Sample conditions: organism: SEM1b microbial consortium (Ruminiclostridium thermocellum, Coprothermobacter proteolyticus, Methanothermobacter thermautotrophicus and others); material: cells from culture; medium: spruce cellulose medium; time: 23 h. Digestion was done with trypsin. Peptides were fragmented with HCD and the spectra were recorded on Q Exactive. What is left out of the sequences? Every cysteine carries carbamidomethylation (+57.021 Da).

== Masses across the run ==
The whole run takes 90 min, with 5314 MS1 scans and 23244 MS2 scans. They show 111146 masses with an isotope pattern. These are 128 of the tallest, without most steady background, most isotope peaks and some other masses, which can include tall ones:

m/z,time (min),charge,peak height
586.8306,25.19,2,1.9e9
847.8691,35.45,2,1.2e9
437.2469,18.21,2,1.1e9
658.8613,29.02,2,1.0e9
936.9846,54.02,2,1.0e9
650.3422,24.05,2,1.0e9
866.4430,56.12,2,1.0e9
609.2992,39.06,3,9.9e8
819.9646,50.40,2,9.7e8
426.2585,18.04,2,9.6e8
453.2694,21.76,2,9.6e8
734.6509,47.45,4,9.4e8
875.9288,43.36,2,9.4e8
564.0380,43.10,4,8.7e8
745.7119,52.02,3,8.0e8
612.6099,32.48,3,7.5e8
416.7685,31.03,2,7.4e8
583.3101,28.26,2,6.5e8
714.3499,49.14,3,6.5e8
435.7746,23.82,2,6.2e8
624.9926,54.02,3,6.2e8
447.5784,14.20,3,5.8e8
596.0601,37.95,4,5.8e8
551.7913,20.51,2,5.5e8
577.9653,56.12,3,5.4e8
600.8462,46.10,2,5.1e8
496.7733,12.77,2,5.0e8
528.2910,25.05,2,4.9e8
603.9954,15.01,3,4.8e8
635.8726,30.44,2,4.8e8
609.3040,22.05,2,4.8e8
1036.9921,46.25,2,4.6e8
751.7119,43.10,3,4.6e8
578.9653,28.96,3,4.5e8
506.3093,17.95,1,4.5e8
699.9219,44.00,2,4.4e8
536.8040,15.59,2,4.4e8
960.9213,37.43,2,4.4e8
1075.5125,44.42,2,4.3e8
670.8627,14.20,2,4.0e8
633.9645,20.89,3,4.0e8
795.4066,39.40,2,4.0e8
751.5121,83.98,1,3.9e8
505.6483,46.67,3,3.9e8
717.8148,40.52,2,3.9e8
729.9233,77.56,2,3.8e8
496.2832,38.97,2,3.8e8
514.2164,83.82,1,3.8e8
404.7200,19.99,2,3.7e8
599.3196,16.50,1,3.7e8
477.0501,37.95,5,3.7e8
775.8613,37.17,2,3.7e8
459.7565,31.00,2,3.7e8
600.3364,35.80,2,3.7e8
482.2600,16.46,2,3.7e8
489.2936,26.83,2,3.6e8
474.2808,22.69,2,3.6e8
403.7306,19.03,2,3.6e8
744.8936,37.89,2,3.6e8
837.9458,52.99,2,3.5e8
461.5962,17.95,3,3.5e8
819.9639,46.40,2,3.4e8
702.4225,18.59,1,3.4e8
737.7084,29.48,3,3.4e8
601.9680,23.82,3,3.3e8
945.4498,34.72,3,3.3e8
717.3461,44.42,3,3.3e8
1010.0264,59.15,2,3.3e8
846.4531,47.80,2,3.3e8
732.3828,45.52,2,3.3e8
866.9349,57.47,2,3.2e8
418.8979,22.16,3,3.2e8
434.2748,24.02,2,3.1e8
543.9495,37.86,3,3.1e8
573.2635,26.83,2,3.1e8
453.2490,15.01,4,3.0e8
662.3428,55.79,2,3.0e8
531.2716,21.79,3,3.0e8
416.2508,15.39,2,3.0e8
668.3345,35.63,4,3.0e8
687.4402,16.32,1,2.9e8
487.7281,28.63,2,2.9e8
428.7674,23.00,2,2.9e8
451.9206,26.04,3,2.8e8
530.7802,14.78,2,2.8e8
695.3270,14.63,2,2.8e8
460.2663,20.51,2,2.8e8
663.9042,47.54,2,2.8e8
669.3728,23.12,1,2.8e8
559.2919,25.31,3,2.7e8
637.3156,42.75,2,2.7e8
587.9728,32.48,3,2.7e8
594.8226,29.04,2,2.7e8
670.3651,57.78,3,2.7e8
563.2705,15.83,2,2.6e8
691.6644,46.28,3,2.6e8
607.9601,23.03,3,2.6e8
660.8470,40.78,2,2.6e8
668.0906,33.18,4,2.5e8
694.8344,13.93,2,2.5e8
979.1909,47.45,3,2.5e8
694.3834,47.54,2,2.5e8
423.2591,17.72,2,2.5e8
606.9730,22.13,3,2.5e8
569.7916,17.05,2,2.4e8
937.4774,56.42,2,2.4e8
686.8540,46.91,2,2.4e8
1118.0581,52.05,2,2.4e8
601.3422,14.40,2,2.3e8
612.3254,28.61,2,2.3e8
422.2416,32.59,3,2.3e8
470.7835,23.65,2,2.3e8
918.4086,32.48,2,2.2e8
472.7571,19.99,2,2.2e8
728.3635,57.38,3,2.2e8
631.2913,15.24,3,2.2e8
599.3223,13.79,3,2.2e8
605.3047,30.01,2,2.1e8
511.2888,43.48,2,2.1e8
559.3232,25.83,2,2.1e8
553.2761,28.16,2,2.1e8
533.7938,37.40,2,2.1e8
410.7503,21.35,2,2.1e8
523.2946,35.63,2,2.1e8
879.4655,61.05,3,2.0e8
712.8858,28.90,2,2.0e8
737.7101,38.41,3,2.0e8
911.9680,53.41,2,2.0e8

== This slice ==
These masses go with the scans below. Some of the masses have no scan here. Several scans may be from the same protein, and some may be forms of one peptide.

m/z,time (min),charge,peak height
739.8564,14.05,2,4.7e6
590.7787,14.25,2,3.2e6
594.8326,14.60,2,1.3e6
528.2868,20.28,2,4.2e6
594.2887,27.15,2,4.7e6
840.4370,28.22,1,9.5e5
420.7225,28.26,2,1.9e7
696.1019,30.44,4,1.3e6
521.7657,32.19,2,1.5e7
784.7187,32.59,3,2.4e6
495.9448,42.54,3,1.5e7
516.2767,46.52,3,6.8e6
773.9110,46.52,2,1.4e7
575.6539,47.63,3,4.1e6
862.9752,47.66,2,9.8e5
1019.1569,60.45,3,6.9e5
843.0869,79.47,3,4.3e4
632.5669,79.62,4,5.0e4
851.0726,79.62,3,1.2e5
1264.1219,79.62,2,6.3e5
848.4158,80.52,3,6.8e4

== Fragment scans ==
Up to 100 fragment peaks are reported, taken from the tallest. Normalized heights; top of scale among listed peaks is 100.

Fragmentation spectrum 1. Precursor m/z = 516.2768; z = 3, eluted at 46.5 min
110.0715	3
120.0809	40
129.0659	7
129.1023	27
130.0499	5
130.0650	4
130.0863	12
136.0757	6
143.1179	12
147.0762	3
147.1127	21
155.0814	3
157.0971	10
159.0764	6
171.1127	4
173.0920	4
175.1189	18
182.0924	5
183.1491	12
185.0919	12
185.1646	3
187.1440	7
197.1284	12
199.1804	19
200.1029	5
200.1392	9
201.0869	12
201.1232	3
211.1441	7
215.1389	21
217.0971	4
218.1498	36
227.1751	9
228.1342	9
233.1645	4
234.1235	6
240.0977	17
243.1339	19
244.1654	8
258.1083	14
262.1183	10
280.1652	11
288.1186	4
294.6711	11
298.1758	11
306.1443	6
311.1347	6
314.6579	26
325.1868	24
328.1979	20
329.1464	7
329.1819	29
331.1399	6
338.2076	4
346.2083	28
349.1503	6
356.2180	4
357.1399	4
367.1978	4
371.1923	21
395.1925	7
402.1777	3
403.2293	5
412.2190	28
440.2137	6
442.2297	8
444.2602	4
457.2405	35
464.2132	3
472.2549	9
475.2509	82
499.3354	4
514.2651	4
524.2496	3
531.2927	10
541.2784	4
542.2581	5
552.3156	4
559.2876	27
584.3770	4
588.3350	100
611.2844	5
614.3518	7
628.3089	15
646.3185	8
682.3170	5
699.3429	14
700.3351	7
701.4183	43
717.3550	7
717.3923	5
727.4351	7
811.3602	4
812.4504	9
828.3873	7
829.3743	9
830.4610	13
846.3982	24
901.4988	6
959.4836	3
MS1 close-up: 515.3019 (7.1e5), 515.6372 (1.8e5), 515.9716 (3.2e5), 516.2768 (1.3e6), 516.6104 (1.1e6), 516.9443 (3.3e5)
Peak identities: 147.1127 = y1+ +K, 218.1498 = y2+ +A, 346.2083 = y3+ +Q, 475.2509 = y4+ +E, 588.3350 = y5+ +L, 294.6711 = y5++, 701.4183 = y6+ +L, 830.4610 = y7+ +E, 901.4988 = y8+ +A, 185.0919 = b2+ +SP, 298.1758 = b3+ +I, 412.2190 = b4+ +N, 559.2876 = b5+ +F, 646.3185 = b6+ +S, 717.3550 = b7+ +A, 846.3982 = b8+ +E, 959.4836 = b9+ +L, 129.1023 = y1-H2O+, 130.0863 = y1-NH3+, 200.1392 = y2-H2O+, 201.1232 = y2-NH3+, 328.1979 = y3-H2O+, 329.1819 = y3-NH3+, 457.2405 = y4-H2O+, 812.4504 = y7-H2O+, 280.1652 = b3-H2O+, 395.1925 = b4-NH3+, 541.2784 = b5-H2O+, 542.2581 = b5-NH3+, 628.3089 = b6-H2O+, 699.3429 = b7-H2O+, 700.3351 = b7-NH3+, 828.3873 = b8-H2O+, 829.3743 = b8-NH3+, 157.0971 = a2+, 531.2927 = a5+, 159.0764 = int(SA), 173.0920 = int(AE-CO), 183.1491 = int(PI-CO), 199.1804 = int(LL-CO), 200.1029 = int(QA), 201.0869 = int(AE), 211.1441 = int(PI), 215.1389 = int(EL-CO), 227.1751 = int(LL), 228.1342 = int(IN), 234.1235 = int(NF-CO), 240.0977 = int(EQ-H2O), 243.1339 = int(EL), 258.1083 = int(EQ), 262.1183 = int(NF), 288.1186 = int(SAE), 306.1443 = int(FSA), 311.1347 = int(EQA-H2O), 325.1868 = int(PIN), 329.1464 = int(EQA), 331.1399 = int(NFS-H2O), 338.2076 = int(ELL-H2O), 349.1503 = int(NFS), 356.2180 = int(ELL), 371.1923 = int(LEQ), 442.2297 = int(LEQA), 472.2549 = int(PINF), 120.0809 = immonium F
Candidate: SPINFSAELLEQAK
Match confidence: 0.98
From: Cysteine--tRNA ligase (cysS, A3DH43, Acetivibrio thermocellus)

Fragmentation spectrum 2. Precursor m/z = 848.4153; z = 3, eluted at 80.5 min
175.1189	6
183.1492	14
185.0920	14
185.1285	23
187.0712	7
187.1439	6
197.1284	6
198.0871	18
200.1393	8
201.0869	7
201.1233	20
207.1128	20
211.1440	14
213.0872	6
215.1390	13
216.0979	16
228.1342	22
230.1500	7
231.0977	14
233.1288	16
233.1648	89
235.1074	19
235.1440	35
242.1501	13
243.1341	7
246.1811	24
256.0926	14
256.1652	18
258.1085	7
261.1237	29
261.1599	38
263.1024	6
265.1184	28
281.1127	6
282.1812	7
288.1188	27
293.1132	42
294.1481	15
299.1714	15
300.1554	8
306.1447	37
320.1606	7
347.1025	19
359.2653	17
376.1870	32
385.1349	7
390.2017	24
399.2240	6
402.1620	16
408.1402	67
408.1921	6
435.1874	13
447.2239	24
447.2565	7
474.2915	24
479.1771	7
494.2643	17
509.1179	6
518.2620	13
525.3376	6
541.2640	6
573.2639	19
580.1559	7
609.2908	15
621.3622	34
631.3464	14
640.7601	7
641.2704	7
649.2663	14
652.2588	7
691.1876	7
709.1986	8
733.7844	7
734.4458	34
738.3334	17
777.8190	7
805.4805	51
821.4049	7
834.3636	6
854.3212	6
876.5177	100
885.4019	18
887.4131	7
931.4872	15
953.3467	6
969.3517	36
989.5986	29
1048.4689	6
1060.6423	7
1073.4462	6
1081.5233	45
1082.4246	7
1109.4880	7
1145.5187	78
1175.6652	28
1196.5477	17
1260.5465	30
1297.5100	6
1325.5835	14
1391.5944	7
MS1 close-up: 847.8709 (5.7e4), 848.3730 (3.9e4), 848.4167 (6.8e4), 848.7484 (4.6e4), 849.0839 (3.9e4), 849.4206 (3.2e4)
Peak identities: 246.1811 = y2+ +VK, 359.2653 = y3+ +I, 474.2915 = y4+ +D, 621.3622 = y5+ +F, 734.4458 = y6+ +I, 805.4805 = y7+ +A, 876.5177 = y8+ +A, 989.5986 = y9+ +I, 1060.6423 = y10+ +A, 1175.6652 = y11+ +D, 261.1599 = b2+ +FI, 390.2017 = b3+ +E, 854.3212 = b7+, 969.3517 = b8+ +D, 1082.4246 = b9+ +I, 1297.5100 = b11+ +NT, 233.1648 = a2+, 256.1652 = int(AIA), 258.1085 = int(ADA), 288.1188 = int(TAD), 300.1554 = int(DAI), 376.1870 = int(IFD), 402.1620 = int(NTAD), 447.2239 = int(AIFD), 509.1179 = int(M[Dioxidation]DDD)
Candidate: FIEAM[Dioxidation]DDDINTADAIAAIFDIVK
Match confidence: 0.85
From: Cysteine--tRNA ligase (cysS, A3DH43, Acetivibrio thermocellus)

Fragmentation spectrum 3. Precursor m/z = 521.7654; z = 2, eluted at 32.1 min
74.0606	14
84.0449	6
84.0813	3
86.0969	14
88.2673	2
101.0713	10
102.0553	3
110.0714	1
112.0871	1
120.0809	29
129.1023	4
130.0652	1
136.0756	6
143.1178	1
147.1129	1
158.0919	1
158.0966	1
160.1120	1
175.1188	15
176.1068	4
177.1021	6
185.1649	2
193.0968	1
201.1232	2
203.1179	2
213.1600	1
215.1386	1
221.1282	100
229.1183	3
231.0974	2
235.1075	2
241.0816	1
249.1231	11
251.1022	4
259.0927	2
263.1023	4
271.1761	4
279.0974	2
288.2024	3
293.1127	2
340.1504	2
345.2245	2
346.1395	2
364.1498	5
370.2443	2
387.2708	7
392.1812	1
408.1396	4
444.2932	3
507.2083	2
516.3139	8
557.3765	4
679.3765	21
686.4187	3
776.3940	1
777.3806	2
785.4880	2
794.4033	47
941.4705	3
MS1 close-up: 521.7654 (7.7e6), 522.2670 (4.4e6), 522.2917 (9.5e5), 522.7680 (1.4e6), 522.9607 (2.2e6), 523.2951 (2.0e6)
Peak identities: 175.1188 = y1+ +R, 288.2024 = y2+ +I, 387.2708 = y3+ +V, 516.3139 = y4+ +E, 679.3765 = y5+ +Y, 794.4033 = y6+ +D, 941.4705 = y7+ +F, 249.1231 = b2+ +TF, 364.1498 = b3+ +D, 158.0919 = y1-NH3+, 271.1761 = y2-NH3+, 370.2443 = y3-NH3+, 776.3940 = y6-H2O+, 777.3806 = y6-NH3+, 346.1395 = b3-H2O+, 74.0606 = a1+, 221.1282 = a2+, 185.1649 = int(VI-CO), 201.1232 = int(EV-CO), 213.1600 = int(VI), 229.1183 = int(EV), 235.1075 = int(FD-CO), 251.1022 = int(DY-CO), 263.1023 = int(FD), 279.0974 = int(DY), 293.1127 = int(YE), 392.1812 = int(YEV), 408.1396 = int(DYE), 507.2083 = int(DYEV), 84.0449 = immonium E-H2O, 86.0969 = immonium L/I, 102.0553 = immonium E, 112.0871 = immonium R-NH3, 120.0809 = immonium F, 136.0756 = immonium Y
Candidate: TFDYEVIR
Match confidence: 0.99
From: Cysteine--tRNA ligase (cysS, A3DH43, Acetivibrio thermocellus)

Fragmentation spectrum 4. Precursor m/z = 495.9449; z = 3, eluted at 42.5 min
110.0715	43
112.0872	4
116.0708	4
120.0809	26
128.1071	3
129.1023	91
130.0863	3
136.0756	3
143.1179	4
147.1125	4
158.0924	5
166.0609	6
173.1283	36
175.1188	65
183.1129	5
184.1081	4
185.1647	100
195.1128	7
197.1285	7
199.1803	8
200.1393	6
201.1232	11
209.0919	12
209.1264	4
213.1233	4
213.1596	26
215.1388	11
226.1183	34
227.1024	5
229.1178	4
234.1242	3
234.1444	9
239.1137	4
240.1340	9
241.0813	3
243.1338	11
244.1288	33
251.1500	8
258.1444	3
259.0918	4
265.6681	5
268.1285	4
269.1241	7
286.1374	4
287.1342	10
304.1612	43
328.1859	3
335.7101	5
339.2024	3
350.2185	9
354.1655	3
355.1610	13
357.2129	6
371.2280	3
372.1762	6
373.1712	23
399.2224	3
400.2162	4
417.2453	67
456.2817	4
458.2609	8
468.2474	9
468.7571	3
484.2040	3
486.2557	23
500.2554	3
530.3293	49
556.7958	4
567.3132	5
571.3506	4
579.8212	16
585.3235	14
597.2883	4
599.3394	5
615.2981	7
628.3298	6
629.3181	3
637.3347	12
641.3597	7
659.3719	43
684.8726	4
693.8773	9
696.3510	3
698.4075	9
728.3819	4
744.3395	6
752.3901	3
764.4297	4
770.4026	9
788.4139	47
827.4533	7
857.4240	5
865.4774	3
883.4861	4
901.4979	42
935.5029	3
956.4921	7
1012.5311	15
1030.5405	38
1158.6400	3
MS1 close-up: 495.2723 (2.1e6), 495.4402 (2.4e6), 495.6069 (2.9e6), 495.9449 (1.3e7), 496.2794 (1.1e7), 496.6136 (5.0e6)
Peak identities: 175.1188 = y1+ +R, 304.1612 = y2+ +E, 417.2453 = y3+ +I, 209.1264 = y3++, 530.3293 = y4+ +L, 265.6681 = y4++, 659.3719 = y5+ +E, 788.4139 = y6+ +E, 901.4979 = y7+ +I, 1030.5405 = y8+ +E, 1158.6400 = y9+ +K, 579.8212 = y9++, 637.3347 = y10++ +D, 693.8773 = y11++ +L, 213.1596 = b2+ +VL, 328.1859 = b3+ +D, 456.2817 = b4+ +K, 585.3235 = b5+ +E, 698.4075 = b6+ +I, 827.4533 = b7+ +E, 956.4921 = b8+ +E, 158.0924 = y1-NH3+, 287.1342 = y2-NH3+, 400.2162 = y3-NH3+, 641.3597 = y5-H2O+, 770.4026 = y6-H2O+, 883.4861 = y7-H2O+, 1012.5311 = y8-H2O+, 628.3298 = y10-H2O++, 684.8726 = y11-H2O++, 567.3132 = b5-H2O+, 185.1647 = a2+, 201.1232 = int(LD-CO), 215.1388 = int(EI-CO), 229.1178 = int(LD), 240.1340 = int(KE-H2O), 241.0813 = int(EE-H2O), 243.1338 = int(EI), 244.1288 = int(DK), 258.1444 = int(KE), 259.0918 = int(EE), 354.1655 = int(EIE-H2O), 355.1610 = int(DKE-H2O), 357.2129 = int(LDK), 371.2280 = int(KEI), 372.1762 = int(EIE), 373.1712 = int(DKE), 486.2557 = int(LDKE), 112.0872 = immonium R-NH3
Candidate: VLDKEIEELIER
Match confidence: 0.99
From: Cysteine--tRNA ligase (cysS, A3DH43, Acetivibrio thermocellus)

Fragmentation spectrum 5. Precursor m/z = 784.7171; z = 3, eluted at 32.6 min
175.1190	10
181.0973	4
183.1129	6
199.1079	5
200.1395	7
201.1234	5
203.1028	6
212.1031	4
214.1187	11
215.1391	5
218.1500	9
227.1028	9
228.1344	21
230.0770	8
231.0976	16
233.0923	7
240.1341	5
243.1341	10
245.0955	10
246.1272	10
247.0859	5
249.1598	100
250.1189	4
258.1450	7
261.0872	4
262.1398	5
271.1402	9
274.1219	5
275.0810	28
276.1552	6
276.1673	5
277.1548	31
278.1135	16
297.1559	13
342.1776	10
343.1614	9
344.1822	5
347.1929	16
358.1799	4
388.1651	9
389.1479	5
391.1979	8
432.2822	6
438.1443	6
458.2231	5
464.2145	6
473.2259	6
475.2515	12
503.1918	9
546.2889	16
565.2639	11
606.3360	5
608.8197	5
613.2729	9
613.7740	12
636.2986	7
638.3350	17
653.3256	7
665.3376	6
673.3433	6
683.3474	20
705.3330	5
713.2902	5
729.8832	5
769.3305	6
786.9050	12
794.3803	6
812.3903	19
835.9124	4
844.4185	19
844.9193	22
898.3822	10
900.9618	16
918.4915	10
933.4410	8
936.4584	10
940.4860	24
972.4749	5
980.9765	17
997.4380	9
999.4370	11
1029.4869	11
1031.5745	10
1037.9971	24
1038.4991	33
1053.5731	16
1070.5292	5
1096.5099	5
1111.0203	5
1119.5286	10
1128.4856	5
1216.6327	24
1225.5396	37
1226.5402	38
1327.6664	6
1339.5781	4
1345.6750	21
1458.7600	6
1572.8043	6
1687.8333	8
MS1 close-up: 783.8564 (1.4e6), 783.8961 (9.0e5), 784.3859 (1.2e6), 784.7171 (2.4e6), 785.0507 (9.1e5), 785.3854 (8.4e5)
Peak identities: 276.1552 = y2+ +EK, 347.1929 = y3+ +A, 475.2515 = y4+ +Q, 546.2889 = y5+ +A, 683.3474 = y6+ +H, 342.1776 = y6++, 812.3903 = y7+ +E, 940.4860 = y8+ +K, 1053.5731 = y9+ +L, 1216.6327 = y10+ +Y, 608.8197 = y10++, 1345.6750 = y11+ +E, 673.3433 = y11++, 1458.7600 = y12+ +L, 729.8832 = y12++, 1572.8043 = y13+ +N, 786.9050 = y13++, 1687.8333 = y14+ +D, 844.4185 = y14++, 900.9618 = y15++ +L, 980.9765 = y16++ +C, 1037.9971 = y17++ +N, 1119.5286 = y18++ +Y, 277.1548 = b2+ +IY, 391.1979 = b3+ +N, 1038.4991 = b17++, 258.1450 = y2-H2O+, 458.2231 = y4-NH3+, 665.3376 = y6-H2O+, 794.3803 = y7-H2O+, 1327.6664 = y11-H2O+, 835.9124 = y14-NH3++, 1111.0203 = y18-NH3++, 1029.4869 = b17-H2O++, 249.1598 = a2+, 200.1395 = int(NL-CO), 215.1391 = int(LE-CO), 228.1344 = int(NL), 230.0770 = int(DN), 243.1341 = int(LE), 246.1272 = int(CL-CO), 247.0859 = int(NC-CO), 250.1189 = int(YN-CO), 271.1402 = int(AQA), 274.1219 = int(CL), 275.0810 = int(NC), 278.1135 = int(YN), 343.1614 = int(LDN), 388.1651 = int(NCL), 389.1479 = int(CLD), 438.1443 = int(YNC), 503.1918 = int(NCLD), 844.9193 = y14++ M+1
Candidate: IYNCLDNLEYLKEHAQAEK at M+1
Match confidence: 0.99
From: Cysteine--tRNA ligase (cysS, A3DH43, Acetivibrio thermocellus)

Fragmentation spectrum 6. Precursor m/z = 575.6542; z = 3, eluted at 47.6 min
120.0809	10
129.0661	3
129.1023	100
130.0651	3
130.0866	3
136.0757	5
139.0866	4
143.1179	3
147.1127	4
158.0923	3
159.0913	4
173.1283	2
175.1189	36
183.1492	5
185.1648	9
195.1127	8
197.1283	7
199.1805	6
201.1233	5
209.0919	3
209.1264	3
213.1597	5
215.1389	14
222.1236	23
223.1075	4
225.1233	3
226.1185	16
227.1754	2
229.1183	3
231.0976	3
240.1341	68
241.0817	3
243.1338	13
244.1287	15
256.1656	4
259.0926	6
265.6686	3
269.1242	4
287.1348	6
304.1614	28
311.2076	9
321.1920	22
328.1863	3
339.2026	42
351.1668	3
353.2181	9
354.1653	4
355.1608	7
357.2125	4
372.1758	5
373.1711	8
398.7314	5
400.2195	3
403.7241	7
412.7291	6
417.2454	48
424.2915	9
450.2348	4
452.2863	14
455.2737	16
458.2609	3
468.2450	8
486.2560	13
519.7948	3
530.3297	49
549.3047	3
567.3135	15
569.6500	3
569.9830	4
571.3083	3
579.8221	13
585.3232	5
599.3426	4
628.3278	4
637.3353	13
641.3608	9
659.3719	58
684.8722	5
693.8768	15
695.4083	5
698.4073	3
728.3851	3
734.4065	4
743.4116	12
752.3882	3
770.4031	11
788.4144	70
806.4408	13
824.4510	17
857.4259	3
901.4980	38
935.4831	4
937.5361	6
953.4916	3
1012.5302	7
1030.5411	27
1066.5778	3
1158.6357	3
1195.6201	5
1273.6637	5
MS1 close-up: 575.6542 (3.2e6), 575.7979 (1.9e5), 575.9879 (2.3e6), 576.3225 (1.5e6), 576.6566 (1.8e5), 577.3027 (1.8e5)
Compared with scan 4, this peptide measures about 239.13 Da heavier. Shared peaks include that scan's y5+, y6+, y7+, y8+, y9+, y9++, y10++ and y11++. Shifted by that mass: that scan's b2+ to 452.2863 (b4+ here), b3+ to 567.3135 (b5+ here), b4+ to 695.4083 (b6+ here), b5+ to 824.4510 (b7+ here), b6+ to 937.5361 (b8+ here).
Peak identities: 175.1189 = y1+ +R, 304.1614 = y2+ +E, 417.2454 = y3+ +I, 209.1264 = y3++, 530.3297 = y4+ +L, 265.6686 = y4++, 659.3719 = y5+ +E, 788.4144 = y6+ +E, 901.4980 = y7+ +I, 1030.5411 = y8+ +E, 1158.6357 = y9+ +K, 579.8221 = y9++, 1273.6637 = y10+ +D, 637.3353 = y10++, 693.8768 = y11++ +L, 743.4116 = y12++ +V, 240.1341 = b2+ +[Gln->pyro-Glu]-QK, 339.2026 = b3+ +V, 452.2863 = b4+ +L, 567.3135 = b5+ +D, 695.4083 = b6+ +K, 824.4510 = b7+ +E, 412.7291 = b7++, 937.5361 = b8+ +I, 1066.5778 = b9+ +E, 1195.6201 = b10+ +E, 158.0923 = y1-NH3+, 287.1348 = y2-NH3+, 400.2195 = y3-NH3+, 641.3608 = y5-H2O+, 770.4031 = y6-H2O+, 1012.5302 = y8-H2O+, 571.3083 = y9-NH3++, 628.3278 = y10-H2O++, 684.8722 = y11-H2O++, 734.4065 = y12-H2O++, 222.1236 = b2-H2O+, 223.1075 = b2-NH3+, 321.1920 = b3-H2O+, 549.3047 = b5-H2O+, 806.4408 = b7-H2O+, 403.7241 = b7-H2O++, 311.2076 = a3+, 424.2915 = a4+, 569.6500 = prec-H2O+++, 185.1648 = int(VL-CO), 199.1805 = int(LI-CO), 201.1233 = int(LD-CO), 213.1597 = int(VL), 215.1389 = int(EI-CO), 225.1233 = int(EI-H2O), 227.1754 = int(LI), 229.1183 = int(LD), 231.0976 = int(EE-CO), 241.0817 = int(EE-H2O), 243.1338 = int(EI), 244.1287 = int(DK), 259.0926 = int(EE), 328.1863 = int(VLD), 354.1653 = int(EIE-H2O), 355.1608 = int(DKE-H2O), 357.2125 = int(LDK), 372.1758 = int(EIE), 373.1711 = int(DKE), 486.2560 = int(LDKE), 569.9830 = prec-H2O+++ M+1
Candidate: [Gln->pyro-Glu]-QKVLDKEIEELIER
Match confidence: 0.99
From: Cysteine--tRNA ligase (cysS, A3DH43, Acetivibrio thermocellus)

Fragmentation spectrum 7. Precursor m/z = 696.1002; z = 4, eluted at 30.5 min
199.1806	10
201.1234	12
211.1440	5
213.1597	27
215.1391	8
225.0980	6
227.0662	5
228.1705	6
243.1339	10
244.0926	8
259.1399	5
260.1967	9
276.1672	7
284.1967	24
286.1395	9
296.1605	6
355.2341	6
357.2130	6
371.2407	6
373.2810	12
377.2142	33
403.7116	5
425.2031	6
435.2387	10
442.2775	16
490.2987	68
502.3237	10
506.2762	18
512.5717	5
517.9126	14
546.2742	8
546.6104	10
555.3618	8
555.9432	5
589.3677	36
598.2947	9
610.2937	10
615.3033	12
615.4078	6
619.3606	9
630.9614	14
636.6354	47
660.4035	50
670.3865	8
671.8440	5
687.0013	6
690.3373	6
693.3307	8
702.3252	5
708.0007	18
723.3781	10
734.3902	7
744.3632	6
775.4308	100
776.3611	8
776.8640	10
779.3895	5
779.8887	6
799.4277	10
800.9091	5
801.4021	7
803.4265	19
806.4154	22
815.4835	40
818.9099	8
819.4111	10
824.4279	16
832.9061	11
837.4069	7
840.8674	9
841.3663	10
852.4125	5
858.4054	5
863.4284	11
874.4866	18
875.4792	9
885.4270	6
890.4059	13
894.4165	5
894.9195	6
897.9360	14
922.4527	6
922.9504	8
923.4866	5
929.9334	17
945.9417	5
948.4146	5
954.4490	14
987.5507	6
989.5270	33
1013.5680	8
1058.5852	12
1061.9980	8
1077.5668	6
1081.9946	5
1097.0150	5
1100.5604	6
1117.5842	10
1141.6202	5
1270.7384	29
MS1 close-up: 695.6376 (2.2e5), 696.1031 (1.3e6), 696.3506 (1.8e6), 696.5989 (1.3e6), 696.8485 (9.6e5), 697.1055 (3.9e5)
Peak identities: 276.1672 = y2+ +TR, 377.2142 = y3+ +T, 490.2987 = y4+ +L, 589.3677 = y5+ +V, 660.4035 = y6+ +A, 775.4308 = y7+ +D, 989.5270 = y9+ +DV, 1117.5842 = y10+ +Q, 228.1705 = b2+ +KV, 357.2130 = b3+ +E, 690.3373 = b11++, 776.3611 = b13++ +DG, 517.9126 = b13+++, 832.9061 = b14++ +L, 598.2947 = b15+++ +Q, 954.4490 = b16++ +D, 636.6354 = b16+++, 708.0007 = b18+++ +VD, 1097.0150 = b19++ +A, 259.1399 = y2-NH3+, 1100.5604 = y10-NH3+, 211.1440 = b2-NH3+, 1077.5668 = b9-H2O+, 945.9417 = b16-NH3++, 213.1597 = int(VL), 215.1391 = int(LT), 243.1339 = int(EI), 244.0926 = int(EN), 284.1967 = int(AVL), 286.1395 = int(DGL), 776.8640 = b13++ M+1
Candidate: KVEIERPENM[Oxidation]HDGLQDVDAVLTTR
Match confidence: 0.70
From: Hydrogenase (COPRO5265_0181, B5Y704, Coprothermobacter proteolyticus), if the peptide is right

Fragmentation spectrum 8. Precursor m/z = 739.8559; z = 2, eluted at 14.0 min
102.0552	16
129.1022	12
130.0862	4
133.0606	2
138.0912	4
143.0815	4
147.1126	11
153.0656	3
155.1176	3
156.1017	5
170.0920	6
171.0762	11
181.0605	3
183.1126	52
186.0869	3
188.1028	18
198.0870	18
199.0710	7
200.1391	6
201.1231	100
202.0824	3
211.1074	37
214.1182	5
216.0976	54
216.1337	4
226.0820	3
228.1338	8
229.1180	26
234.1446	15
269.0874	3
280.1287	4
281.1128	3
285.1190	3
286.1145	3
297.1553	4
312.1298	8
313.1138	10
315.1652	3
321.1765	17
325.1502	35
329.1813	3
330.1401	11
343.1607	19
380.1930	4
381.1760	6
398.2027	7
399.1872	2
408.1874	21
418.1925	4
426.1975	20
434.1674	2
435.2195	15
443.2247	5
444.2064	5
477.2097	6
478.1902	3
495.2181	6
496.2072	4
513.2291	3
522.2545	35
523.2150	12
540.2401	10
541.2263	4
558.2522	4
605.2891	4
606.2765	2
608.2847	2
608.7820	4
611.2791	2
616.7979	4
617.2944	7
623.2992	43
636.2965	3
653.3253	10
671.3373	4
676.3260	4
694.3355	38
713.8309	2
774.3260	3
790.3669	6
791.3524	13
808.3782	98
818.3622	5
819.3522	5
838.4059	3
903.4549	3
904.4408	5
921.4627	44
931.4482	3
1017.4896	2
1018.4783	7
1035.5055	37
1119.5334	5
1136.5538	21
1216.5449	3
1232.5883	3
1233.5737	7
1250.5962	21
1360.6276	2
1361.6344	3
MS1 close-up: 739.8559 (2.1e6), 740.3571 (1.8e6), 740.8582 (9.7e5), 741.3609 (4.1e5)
Peak identities: 147.1126 = y1+ +K, 234.1446 = y2+ +S, 321.1765 = y3+ +S, 435.2195 = y4+ +N, 522.2545 = y5+ +S, 623.2992 = y6+ +T, 694.3355 = y7+ +A, 808.3782 = y8+ +N, 921.4627 = y9+ +I, 1035.5055 = y10+ +N, 1136.5538 = y11+ +T, 1250.5962 = y12+ +N, 229.1180 = b2+ +EV, 343.1607 = b3+ +N, 444.2064 = b4+ +T, 558.2522 = b5+ +N, 671.3373 = b6+ +I, 129.1022 = y1-H2O+, 130.0862 = y1-NH3+, 216.1337 = y2-H2O+, 418.1925 = y4-NH3+, 605.2891 = y6-H2O+, 606.2765 = y6-NH3+, 676.3260 = y7-H2O+, 790.3669 = y8-H2O+, 791.3524 = y8-NH3+, 903.4549 = y9-H2O+, 904.4408 = y9-NH3+, 1017.4896 = y10-H2O+, 1018.4783 = y10-NH3+, 1119.5334 = y11-NH3+, 1232.5883 = y12-H2O+, 1233.5737 = y12-NH3+, 616.7979 = y12-H2O++, 617.2944 = y12-NH3++, 211.1074 = b2-H2O+, 325.1502 = b3-H2O+, 426.1975 = b4-H2O+, 540.2401 = b5-H2O+, 541.2263 = b5-NH3+, 653.3253 = b6-H2O+, 838.4059 = b8-H2O+, 102.0552 = a1+, 201.1231 = a2+, 315.1652 = a3+, 186.0869 = int(NA), 188.1028 = int(NT-CO), 198.0870 = int(NT-H2O), 200.1391 = int(NI-CO), 202.0824 = int(SN), 214.1182 = int(VN), 216.0976 = int(NT), 228.1338 = int(NI), 312.1298 = int(NTN-H2O), 329.1813 = int(TNI), 330.1401 = int(NTN), 443.2247 = int(NTNI)
Candidate: EVNTNINATSNSSK
Match confidence: 0.99
From: Cysteine--tRNA ligase (cysS, A3DH43, Acetivibrio thermocellus)

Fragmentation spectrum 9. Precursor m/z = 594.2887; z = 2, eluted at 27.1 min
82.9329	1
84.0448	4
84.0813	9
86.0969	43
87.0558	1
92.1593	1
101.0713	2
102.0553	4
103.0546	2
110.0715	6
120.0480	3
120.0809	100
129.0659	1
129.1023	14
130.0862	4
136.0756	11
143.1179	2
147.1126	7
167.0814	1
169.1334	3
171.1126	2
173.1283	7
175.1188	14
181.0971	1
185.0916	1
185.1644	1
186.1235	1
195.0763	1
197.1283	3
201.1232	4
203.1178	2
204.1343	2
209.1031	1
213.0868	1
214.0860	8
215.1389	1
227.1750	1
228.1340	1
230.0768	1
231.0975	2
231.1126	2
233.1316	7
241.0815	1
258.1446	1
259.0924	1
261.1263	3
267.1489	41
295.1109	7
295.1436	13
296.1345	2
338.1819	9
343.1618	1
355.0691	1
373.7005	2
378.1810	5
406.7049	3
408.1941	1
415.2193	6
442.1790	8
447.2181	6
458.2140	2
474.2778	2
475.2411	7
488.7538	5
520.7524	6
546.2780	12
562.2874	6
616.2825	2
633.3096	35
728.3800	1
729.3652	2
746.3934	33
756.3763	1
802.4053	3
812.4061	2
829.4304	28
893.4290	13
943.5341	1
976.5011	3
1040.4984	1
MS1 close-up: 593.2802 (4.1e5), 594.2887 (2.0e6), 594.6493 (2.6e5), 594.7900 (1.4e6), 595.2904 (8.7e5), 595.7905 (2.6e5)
Peak identities: 175.1188 = y1+ +R, 338.1819 = y2+ +Y, 475.2411 = y3+ +H, 546.2780 = y4+ +A, 633.3096 = y5+ +S, 746.3934 = y6+ +L, 373.7005 = y6++, 893.4290 = y7+ +M[Oxidation], 447.2181 = y7++, 1040.4984 = y8+ +F, 520.7524 = y8++, 295.1436 = b2+ +FF, 442.1790 = b3+ +M[Oxidation], 458.2140 = y3-NH3+, 616.2825 = y5-NH3+, 728.3800 = y6-H2O+, 729.3652 = y6-NH3+, 829.4304 = y7-CH4SO+, 415.2193 = y7-CH4SO++, 976.5011 = y8-CH4SO+, 488.7538 = y8-CH4SO++, 378.1810 = b3-CH4SO+, 267.1489 = a2+, 562.2874 = prec-CH4SO++, 173.1283 = int(LS-CO), 201.1232 = int(LS), 209.1031 = int(AH), 233.1316 = int(M[Oxidation]L-CO), 261.1263 = int(M[Oxidation]L), 295.1109 = int(FM[Oxidation]), 296.1345 = int(SAH), 408.1941 = int(FM[Oxidation]L), 86.0969 = immonium L/I, 110.0715 = immonium H, 120.0809 = immonium F, 136.0756 = immonium Y
Candidate: FFM[Oxidation]LSAHYR
Match confidence: 0.99
From: Cysteine--tRNA ligase (cysS, A3DH43, Acetivibrio thermocellus)

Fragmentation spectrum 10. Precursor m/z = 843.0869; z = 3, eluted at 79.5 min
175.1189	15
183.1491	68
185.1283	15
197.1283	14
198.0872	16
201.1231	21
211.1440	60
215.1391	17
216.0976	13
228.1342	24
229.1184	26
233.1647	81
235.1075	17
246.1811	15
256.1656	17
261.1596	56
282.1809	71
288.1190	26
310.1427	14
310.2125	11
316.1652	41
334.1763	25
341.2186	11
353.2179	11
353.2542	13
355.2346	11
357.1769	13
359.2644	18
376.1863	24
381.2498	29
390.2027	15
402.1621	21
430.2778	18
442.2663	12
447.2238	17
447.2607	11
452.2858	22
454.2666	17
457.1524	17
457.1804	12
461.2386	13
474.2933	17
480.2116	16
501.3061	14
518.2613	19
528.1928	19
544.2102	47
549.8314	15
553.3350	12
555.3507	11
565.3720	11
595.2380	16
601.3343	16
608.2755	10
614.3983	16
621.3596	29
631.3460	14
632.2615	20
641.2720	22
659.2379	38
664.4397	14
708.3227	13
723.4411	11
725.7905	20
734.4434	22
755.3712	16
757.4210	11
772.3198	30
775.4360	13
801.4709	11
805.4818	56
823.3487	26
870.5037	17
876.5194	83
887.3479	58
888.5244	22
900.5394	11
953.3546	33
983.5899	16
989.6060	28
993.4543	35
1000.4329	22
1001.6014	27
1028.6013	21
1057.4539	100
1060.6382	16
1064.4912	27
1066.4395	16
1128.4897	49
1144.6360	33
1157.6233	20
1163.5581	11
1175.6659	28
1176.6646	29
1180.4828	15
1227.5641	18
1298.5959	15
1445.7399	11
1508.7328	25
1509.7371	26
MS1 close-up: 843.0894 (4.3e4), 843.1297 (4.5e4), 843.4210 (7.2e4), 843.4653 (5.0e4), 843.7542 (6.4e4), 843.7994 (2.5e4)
Compared with scan 2, this peptide measures about 15.99 Da lighter. Shared peaks include scan 2's y4+, y5+, y6+, y7+, y8+, y9+, y10+ and y11+. Shifted by that mass: scan 2's b8+ to 953.3546, b9+ to 1066.4395.
Peak identities: 246.1811 = y2+ +VK, 359.2644 = y3+ +I, 474.2933 = y4+ +D, 621.3596 = y5+ +F, 734.4434 = y6+ +I, 805.4818 = y7+ +A, 876.5194 = y8+ +A, 989.6060 = y9+ +I, 1060.6382 = y10+ +A, 1175.6659 = y11+ +D, 261.1596 = b2+ +FI, 390.2027 = b3+ +E, 461.2386 = b4+ +A, 608.2755 = b5+ +M[Oxidation], 953.3546 = b8+ +DDD, 1066.4395 = b9+ +I, 1180.4828 = b10+ +N, 233.1647 = a2+, 256.1656 = int(AIA), 288.1190 = int(TAD), 376.1863 = int(IFD), 402.1621 = int(NTAD), 447.2238 = int(AIFD), 1176.6646 = y11+ M+1
Candidate: FIEAM[Oxidation]DDDINTADAIAAIFDIVK
Match confidence: 0.99
From: Cysteine--tRNA ligase (cysS, A3DH43, Acetivibrio thermocellus)

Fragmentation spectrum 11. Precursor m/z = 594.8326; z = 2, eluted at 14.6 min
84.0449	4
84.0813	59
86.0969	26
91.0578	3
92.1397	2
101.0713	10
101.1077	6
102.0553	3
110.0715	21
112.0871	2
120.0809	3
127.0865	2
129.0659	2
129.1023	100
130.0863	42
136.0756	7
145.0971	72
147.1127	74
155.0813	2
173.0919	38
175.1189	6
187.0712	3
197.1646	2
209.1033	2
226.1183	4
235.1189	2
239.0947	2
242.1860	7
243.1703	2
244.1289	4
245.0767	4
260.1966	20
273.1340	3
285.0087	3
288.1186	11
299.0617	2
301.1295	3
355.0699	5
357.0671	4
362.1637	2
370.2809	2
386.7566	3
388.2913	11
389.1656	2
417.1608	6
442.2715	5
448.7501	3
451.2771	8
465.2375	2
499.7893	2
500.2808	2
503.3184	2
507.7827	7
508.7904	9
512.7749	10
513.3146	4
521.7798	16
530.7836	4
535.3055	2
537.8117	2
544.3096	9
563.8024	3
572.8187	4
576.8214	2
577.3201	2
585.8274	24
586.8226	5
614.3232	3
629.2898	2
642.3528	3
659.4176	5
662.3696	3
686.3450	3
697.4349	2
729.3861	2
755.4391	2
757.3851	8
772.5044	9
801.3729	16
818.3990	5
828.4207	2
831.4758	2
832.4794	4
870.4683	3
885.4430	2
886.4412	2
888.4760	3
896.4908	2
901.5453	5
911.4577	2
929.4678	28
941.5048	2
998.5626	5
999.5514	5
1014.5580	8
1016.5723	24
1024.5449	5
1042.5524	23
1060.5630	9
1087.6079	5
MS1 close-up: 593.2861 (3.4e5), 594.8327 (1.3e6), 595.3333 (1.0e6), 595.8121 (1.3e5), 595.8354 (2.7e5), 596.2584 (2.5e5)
Peak identities: 147.1127 = y1+ +K, 260.1966 = y2+ +L, 388.2913 = y3+ +K, 503.3184 = y4+ +D, 659.4176 = y5+ +R, 772.5044 = y6+ +I, 386.7566 = y6++, 901.5453 = y7+ +E, 451.2771 = y7++, 1016.5723 = y8+ +D, 508.7904 = y8++, 1087.6079 = y9+ +A, 544.3096 = y9++, 173.0919 = b2+ +TA, 288.1186 = b3+ +D, 417.1608 = b4+ +E, 686.3450 = b6+ +IR, 801.3729 = b7+ +D, 929.4678 = b8+ +K, 465.2375 = b8++, 1042.5524 = b9+ +L, 521.7798 = b9++, 129.1023 = y1-H2O+, 130.0863 = y1-NH3+, 242.1860 = y2-H2O+, 243.1703 = y2-NH3+, 370.2809 = y3-H2O+, 442.2715 = y7-H2O++, 998.5626 = y8-H2O+, 999.5514 = y8-NH3+, 499.7893 = y8-H2O++, 500.2808 = y8-NH3++, 535.3055 = y9-H2O++, 155.0813 = b2-H2O+, 911.4577 = b8-H2O+, 1024.5449 = b9-H2O+, 512.7749 = b9-H2O++, 145.0971 = a2+, 389.1656 = a4+, 1014.5580 = a9+, 585.8274 = prec-H2O++, 187.0712 = int(AD), 244.1289 = int(DK), 245.0767 = int(DE), 513.3146 = int(IRDK), 84.0449 = immonium E-H2O, 84.0813 = immonium K-NH3, 86.0969 = immonium L/I, 101.1077 = immonium K, 102.0553 = immonium E, 112.0871 = immonium R-NH3
Candidate: TADEIRDKLK
Match confidence: 0.99
From: Cysteine--tRNA ligase (cysS, A3DH43, Acetivibrio thermocellus)

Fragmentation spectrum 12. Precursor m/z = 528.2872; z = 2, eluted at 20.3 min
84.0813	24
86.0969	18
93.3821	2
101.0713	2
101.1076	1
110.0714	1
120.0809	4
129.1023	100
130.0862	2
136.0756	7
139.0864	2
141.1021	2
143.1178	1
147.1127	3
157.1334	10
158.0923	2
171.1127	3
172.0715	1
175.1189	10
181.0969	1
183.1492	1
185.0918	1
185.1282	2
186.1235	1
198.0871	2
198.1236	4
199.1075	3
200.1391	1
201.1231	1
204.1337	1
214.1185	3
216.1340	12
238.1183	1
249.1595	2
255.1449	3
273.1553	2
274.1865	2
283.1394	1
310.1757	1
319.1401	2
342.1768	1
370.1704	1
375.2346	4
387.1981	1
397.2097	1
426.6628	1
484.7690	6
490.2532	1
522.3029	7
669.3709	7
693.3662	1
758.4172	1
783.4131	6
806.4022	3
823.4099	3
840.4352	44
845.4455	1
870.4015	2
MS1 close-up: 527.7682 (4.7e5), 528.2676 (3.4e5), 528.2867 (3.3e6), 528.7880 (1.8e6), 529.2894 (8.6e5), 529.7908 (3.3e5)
Peak identities: 175.1189 = y1+ +R, 274.1865 = y2+ +V, 375.2346 = y3+ +T, 522.3029 = y4+ +F, 669.3709 = y5+ +F, 783.4131 = y6+ +N, 840.4352 = y7+ +G, 484.7690 = y8++ +K, 216.1340 = b2+ +SK, 273.1553 = b3+ +G, 387.1981 = b4+ +N, 158.0923 = y1-NH3+, 823.4099 = y7-NH3+, 198.1236 = b2-H2O+, 199.1075 = b2-NH3+, 255.1449 = b3-H2O+, 370.1704 = b4-NH3+, 319.1401 = int(GNF), 84.0813 = immonium K-NH3, 101.1076 = immonium K, 120.0809 = immonium F
Candidate: SKGNFFTVR
Match confidence: 0.99
From: Cysteine--tRNA ligase (cysS, A3DH43, Acetivibrio thermocellus)

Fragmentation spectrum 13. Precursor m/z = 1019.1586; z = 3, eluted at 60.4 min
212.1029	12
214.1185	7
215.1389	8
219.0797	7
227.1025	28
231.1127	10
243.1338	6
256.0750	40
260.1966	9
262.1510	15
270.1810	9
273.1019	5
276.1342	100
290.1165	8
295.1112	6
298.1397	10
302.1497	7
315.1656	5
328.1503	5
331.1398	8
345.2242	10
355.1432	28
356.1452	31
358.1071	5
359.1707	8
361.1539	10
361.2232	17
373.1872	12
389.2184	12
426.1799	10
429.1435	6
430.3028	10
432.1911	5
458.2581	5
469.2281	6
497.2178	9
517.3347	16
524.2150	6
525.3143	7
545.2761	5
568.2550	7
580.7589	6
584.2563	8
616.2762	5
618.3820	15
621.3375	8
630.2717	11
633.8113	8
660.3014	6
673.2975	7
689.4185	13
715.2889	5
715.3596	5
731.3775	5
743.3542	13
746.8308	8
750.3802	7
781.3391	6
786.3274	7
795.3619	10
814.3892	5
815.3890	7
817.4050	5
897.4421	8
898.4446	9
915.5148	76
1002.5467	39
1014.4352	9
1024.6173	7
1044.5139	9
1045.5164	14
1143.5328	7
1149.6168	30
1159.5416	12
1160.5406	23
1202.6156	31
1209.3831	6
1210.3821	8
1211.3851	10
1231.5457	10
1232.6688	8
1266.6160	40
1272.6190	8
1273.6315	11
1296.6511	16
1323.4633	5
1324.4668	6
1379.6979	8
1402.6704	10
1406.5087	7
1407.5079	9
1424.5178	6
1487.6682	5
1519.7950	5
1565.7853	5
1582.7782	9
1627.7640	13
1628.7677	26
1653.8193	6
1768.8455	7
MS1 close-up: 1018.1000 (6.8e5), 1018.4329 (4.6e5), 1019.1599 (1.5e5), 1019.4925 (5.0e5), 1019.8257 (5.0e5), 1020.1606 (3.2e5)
Peak identities: -
Candidate: no peptide assigned

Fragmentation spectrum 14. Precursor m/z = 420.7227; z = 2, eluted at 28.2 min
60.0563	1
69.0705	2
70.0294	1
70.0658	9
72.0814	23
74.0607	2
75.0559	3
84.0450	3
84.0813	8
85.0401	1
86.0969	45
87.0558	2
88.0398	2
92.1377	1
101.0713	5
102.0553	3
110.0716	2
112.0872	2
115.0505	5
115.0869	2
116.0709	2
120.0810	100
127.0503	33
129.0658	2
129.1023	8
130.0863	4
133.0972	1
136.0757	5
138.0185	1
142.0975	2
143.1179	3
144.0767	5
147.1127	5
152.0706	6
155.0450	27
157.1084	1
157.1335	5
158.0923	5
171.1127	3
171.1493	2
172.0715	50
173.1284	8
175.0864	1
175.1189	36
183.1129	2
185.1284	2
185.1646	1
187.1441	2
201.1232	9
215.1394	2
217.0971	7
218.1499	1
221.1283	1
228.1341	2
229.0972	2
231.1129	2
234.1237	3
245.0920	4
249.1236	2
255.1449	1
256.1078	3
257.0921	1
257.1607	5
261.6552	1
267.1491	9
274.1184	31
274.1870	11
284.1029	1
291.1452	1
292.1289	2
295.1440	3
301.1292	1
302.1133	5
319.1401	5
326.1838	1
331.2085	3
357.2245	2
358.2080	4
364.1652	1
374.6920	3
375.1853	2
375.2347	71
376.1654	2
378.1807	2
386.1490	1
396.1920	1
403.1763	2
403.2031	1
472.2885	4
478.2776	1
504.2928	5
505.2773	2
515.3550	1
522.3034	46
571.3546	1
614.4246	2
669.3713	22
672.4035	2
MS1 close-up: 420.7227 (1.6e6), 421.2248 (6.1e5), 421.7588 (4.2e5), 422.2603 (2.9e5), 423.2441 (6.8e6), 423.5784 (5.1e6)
Relative to scan 12, this peptide measures about 215.13 Da lighter. Shared peaks include scan 12's y1+, y2+, y3+, y4+ and y5+. Moved by the same mass: that scan's b4+ to 172.0715 (b2+ here).
Peak identities: 175.1189 = y1+ +R, 274.1870 = y2+ +V, 375.2347 = y3+ +T, 522.3034 = y4+ +F, 261.6552 = y4++, 669.3713 = y5+ +F, 172.0715 = b2+ +GN, 319.1401 = b3+ +F, 157.1084 = y1-H2O+, 158.0923 = y1-NH3+, 257.1607 = y2-NH3+, 357.2245 = y3-H2O+, 358.2080 = y3-NH3+, 504.2928 = y4-H2O+, 505.2773 = y4-NH3+, 326.1838 = y5-H2O++, 155.0450 = b2-NH3+, 301.1292 = b3-H2O+, 302.1133 = b3-NH3+, 144.0767 = a2+, 291.1452 = a3+, 173.1284 = int(TV-CO), 183.1129 = int(TV-H2O), 201.1232 = int(TV), 221.1283 = int(FT-CO), 231.1129 = int(FT-H2O), 249.1236 = int(FT), 267.1491 = int(FF-CO), 295.1440 = int(FF), 378.1807 = int(FFT-H2O), 396.1920 = int(FFT), 72.0814 = immonium V, 74.0607 = immonium T, 87.0558 = immonium N, 112.0872 = immonium R-NH3, 120.0810 = immonium F
Candidate: GNFFTVR
Match confidence: 0.98
From: Cysteine--tRNA ligase (cysS, A3DH43, Acetivibrio thermocellus)

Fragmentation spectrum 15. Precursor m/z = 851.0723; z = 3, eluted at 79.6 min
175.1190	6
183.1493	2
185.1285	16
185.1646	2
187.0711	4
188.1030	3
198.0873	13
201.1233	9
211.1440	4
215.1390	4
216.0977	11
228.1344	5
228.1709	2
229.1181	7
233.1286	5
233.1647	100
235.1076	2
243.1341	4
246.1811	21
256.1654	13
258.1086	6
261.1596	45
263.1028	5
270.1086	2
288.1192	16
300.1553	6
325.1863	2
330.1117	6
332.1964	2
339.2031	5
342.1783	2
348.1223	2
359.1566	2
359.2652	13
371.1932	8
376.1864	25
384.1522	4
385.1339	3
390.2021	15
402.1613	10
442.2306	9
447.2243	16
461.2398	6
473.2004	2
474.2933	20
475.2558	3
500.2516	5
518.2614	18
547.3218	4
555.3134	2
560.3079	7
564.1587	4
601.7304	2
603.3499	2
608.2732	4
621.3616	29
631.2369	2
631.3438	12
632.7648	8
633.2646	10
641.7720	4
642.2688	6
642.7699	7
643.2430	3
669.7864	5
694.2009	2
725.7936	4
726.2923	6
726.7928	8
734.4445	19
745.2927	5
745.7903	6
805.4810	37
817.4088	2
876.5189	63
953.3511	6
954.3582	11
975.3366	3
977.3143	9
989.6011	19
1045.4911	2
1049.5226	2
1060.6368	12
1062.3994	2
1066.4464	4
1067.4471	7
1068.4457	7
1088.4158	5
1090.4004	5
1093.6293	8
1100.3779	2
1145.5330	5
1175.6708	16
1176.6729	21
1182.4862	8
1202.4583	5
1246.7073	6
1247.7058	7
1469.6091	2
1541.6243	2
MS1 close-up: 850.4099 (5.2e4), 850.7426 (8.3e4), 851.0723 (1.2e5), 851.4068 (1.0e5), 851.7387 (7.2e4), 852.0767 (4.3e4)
Against scan 10, the neutral mass is about 23.96 Da heavier. Recurring here: that scan's y4+, y5+, y6+, y7+, y8+, y9+, y10+ and y11+. Shifted by that mass: scan 10's b8+ to 977.3143, b9+ to 1090.4004.
Peak identities: 246.1811 = y2+ +VK, 359.2652 = y3+ +I, 474.2933 = y4+ +D, 621.3616 = y5+ +F, 734.4445 = y6+ +I, 805.4810 = y7+ +A, 876.5189 = y8+ +A, 989.6011 = y9+ +I, 1060.6368 = y10+ +A, 1175.6708 = y11+ +D, 1246.7073 = y12+ +A, 261.1596 = b2+ +FI, 390.2021 = b3+ +E, 461.2398 = b4+ +A, 608.2732 = b5+ +M[Oxidation], 977.3143 = b8+ +D[Cation:Al]DD, 1090.4004 = b9+ +I, 228.1709 = y2-H2O+, 603.3499 = y5-H2O+, 233.1647 = a2+, 1062.3994 = a9+, 185.1285 = int(AI), 187.0711 = int(AD), 188.1030 = int(NT-CO), 198.0873 = int(NT-H2O), 201.1233 = int(DI-CO), 215.1390 = int(IE-CO), 216.0977 = int(NT), 228.1344 = int(IN), 229.1181 = int(DI), 235.1076 = int(FD-CO), 243.1341 = int(IE), 256.1654 = int(AIA), 258.1086 = int(ADA), 263.1028 = int(FD), 270.1086 = int(TAD-H2O), 288.1192 = int(TAD), 300.1553 = int(DAI), 330.1117 = int(EAM[Oxidation]-H2O), 332.1964 = int(AIF), 348.1223 = int(EAM[Oxidation]), 359.1566 = int(TADA), 371.1932 = int(ADAI), 376.1864 = int(IFD), 402.1613 = int(NTAD), 447.2243 = int(AIFD), 475.2558 = int(FDIV), 1176.6729 = y11+ M+1, 1247.7058 = y12+ M+1
Candidate: FIEAM[Oxidation]DDDINTADAIAAIFDIVK and an aluminium ion in place of three protons (+23.958 Da), position not fixed by the fragments
Match confidence: 0.90
From: Cysteine--tRNA ligase (cysS, A3DH43, Acetivibrio thermocellus)

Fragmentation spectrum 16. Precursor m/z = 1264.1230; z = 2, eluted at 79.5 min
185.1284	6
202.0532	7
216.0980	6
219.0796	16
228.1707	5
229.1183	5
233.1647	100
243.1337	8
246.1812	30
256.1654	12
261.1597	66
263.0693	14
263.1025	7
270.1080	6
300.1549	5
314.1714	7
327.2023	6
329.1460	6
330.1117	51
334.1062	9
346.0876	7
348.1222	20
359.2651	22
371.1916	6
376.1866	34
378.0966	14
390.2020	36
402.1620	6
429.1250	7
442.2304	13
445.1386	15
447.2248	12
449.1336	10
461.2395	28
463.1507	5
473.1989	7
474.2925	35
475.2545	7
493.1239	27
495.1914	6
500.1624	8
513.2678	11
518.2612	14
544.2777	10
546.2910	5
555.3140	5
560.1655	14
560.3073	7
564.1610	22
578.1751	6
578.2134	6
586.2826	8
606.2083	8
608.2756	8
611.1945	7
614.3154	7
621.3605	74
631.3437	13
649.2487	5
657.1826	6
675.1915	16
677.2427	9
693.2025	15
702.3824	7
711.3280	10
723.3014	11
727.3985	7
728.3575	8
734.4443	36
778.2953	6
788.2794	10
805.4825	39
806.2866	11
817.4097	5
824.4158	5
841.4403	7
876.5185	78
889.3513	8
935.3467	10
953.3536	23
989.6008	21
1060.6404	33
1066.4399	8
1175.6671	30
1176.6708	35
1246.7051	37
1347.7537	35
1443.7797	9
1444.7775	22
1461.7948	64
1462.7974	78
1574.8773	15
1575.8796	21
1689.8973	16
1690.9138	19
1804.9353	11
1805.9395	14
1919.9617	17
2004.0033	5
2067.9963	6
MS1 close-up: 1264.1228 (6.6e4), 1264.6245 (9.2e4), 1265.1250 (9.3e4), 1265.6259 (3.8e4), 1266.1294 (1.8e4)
Same neutral mass as scan 10, at another charge and at about the same time. Recurring here: scan 10's y4+, y5+, y6+, y7+, y8+, y9+, y10+ and y11+.
Peak identities: 246.1812 = y2+ +VK, 359.2651 = y3+ +I, 474.2925 = y4+ +D, 621.3605 = y5+ +F, 734.4443 = y6+ +I, 805.4825 = y7+ +A, 876.5185 = y8+ +A, 989.6008 = y9+ +I, 1060.6404 = y10+ +A, 1175.6671 = y11+ +D, 1246.7051 = y12+ +A, 1347.7537 = y13+ +T, 1461.7948 = y14+ +N, 1574.8773 = y15+ +I, 1689.8973 = y16+ +D, 1804.9353 = y17+ +D, 1919.9617 = y18+ +D, 261.1597 = b2+ +FI, 390.2020 = b3+ +E, 461.2395 = b4+ +A, 608.2756 = b5+ +M[Oxidation], 723.3014 = b6+ +D, 953.3536 = b8+ +DD, 1066.4399 = b9+ +I, 228.1707 = y2-H2O+, 1443.7797 = y14-H2O+, 1444.7775 = y14-NH3+, 544.2777 = b5-CH4SO+, 889.3513 = b8-CH4SO+, 935.3467 = b8-H2O+, 233.1647 = a2+, 185.1284 = int(AI), 216.0980 = int(NT), 219.0796 = int(AM[Oxidation]), 229.1183 = int(DI), 243.1337 = int(IE), 256.1654 = int(AIA), 263.0693 = int(M[Oxidation]D), 263.1025 = int(FD), 300.1549 = int(DAI), 314.1714 = int(IEA), 327.2023 = int(AIAA), 330.1117 = int(EAM[Oxidation]-H2O), 334.1062 = int(AM[Oxidation]D), 346.0876 = int(DDD), 348.1222 = int(EAM[Oxidation]), 371.1916 = int(ADAI), 376.1866 = int(IFD), 378.0966 = int(M[Oxidation]DD), 402.1620 = int(NTAD), 447.2248 = int(AIFD), 449.1336 = int(AM[Oxidation]DD), 463.1507 = int(EAM[Oxidation]D), 475.2545 = int(FDIV), 493.1239 = int(M[Oxidation]DDD), 1176.6708 = y11+ M+1, 1462.7974 = y14+ M+1, 1575.8796 = y15+ M+1, 1690.9138 = y16+ M+1, 1805.9395 = y17+ M+1
Candidate: FIEAM[Oxidation]DDDINTADAIAAIFDIVK
Match confidence: 0.99
From: Cysteine--tRNA ligase (cysS, A3DH43, Acetivibrio thermocellus)

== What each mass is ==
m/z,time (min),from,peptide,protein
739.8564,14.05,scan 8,EVNTNINATSNSSK,cysS
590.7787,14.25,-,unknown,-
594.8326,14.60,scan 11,TADEIRDKLK,cysS
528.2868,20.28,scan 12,SKGNFFTVR,cysS
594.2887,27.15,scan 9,FFM[Oxidation]LSAHYR,cysS
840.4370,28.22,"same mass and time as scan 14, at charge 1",GNFFTVR,cysS
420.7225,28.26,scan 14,GNFFTVR,cysS
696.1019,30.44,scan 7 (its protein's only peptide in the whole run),KVEIERPENM[Oxidation]HDGLQDVDAVLTTR (uncertain),"Hydrogenase (B5Y704), if the peptide is right (rests on one peptide)"
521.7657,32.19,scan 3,TFDYEVIR,cysS
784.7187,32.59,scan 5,IYNCLDNLEYLKEHAQAEK at M+1,cysS
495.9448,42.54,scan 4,VLDKEIEELIER,cysS
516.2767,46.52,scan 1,SPINFSAELLEQAK,cysS
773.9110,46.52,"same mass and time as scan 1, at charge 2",SPINFSAELLEQAK,cysS
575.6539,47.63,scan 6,[Gln->pyro-Glu]-QKVLDKEIEELIER,cysS
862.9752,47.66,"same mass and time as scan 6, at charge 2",[Gln->pyro-Glu]-QKVLDKEIEELIER,cysS
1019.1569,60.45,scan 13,unknown,-
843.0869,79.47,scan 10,FIEAM[Oxidation]DDDINTADAIAAIFDIVK,cysS
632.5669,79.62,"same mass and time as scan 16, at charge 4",FIEAM[Oxidation]DDDINTADAIAAIFDIVK,cysS
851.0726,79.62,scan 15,"FIEAM[Oxidation]DDDINTADAIAAIFDIVK and an aluminium ion in place of three protons (+23.958 Da), position not fixed by the fragments",cysS
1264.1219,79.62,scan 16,FIEAM[Oxidation]DDDINTADAIAAIFDIVK,cysS
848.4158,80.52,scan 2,FIEAM[Dioxidation]DDDINTADAIAAIFDIVK,cysS

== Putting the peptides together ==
- Scans 1, 2, 3, 4, 5, 6, 8, 9, 10, 11, 12, 14, 15 and 16: 11 peptides of Cysteine--tRNA ligase (cysS, A3DH43, Acetivibrio thermocellus). These scans cover residues 268-276, 281-311, 317-335, 354-390, 415-428 and 440-449 of its 468 residues.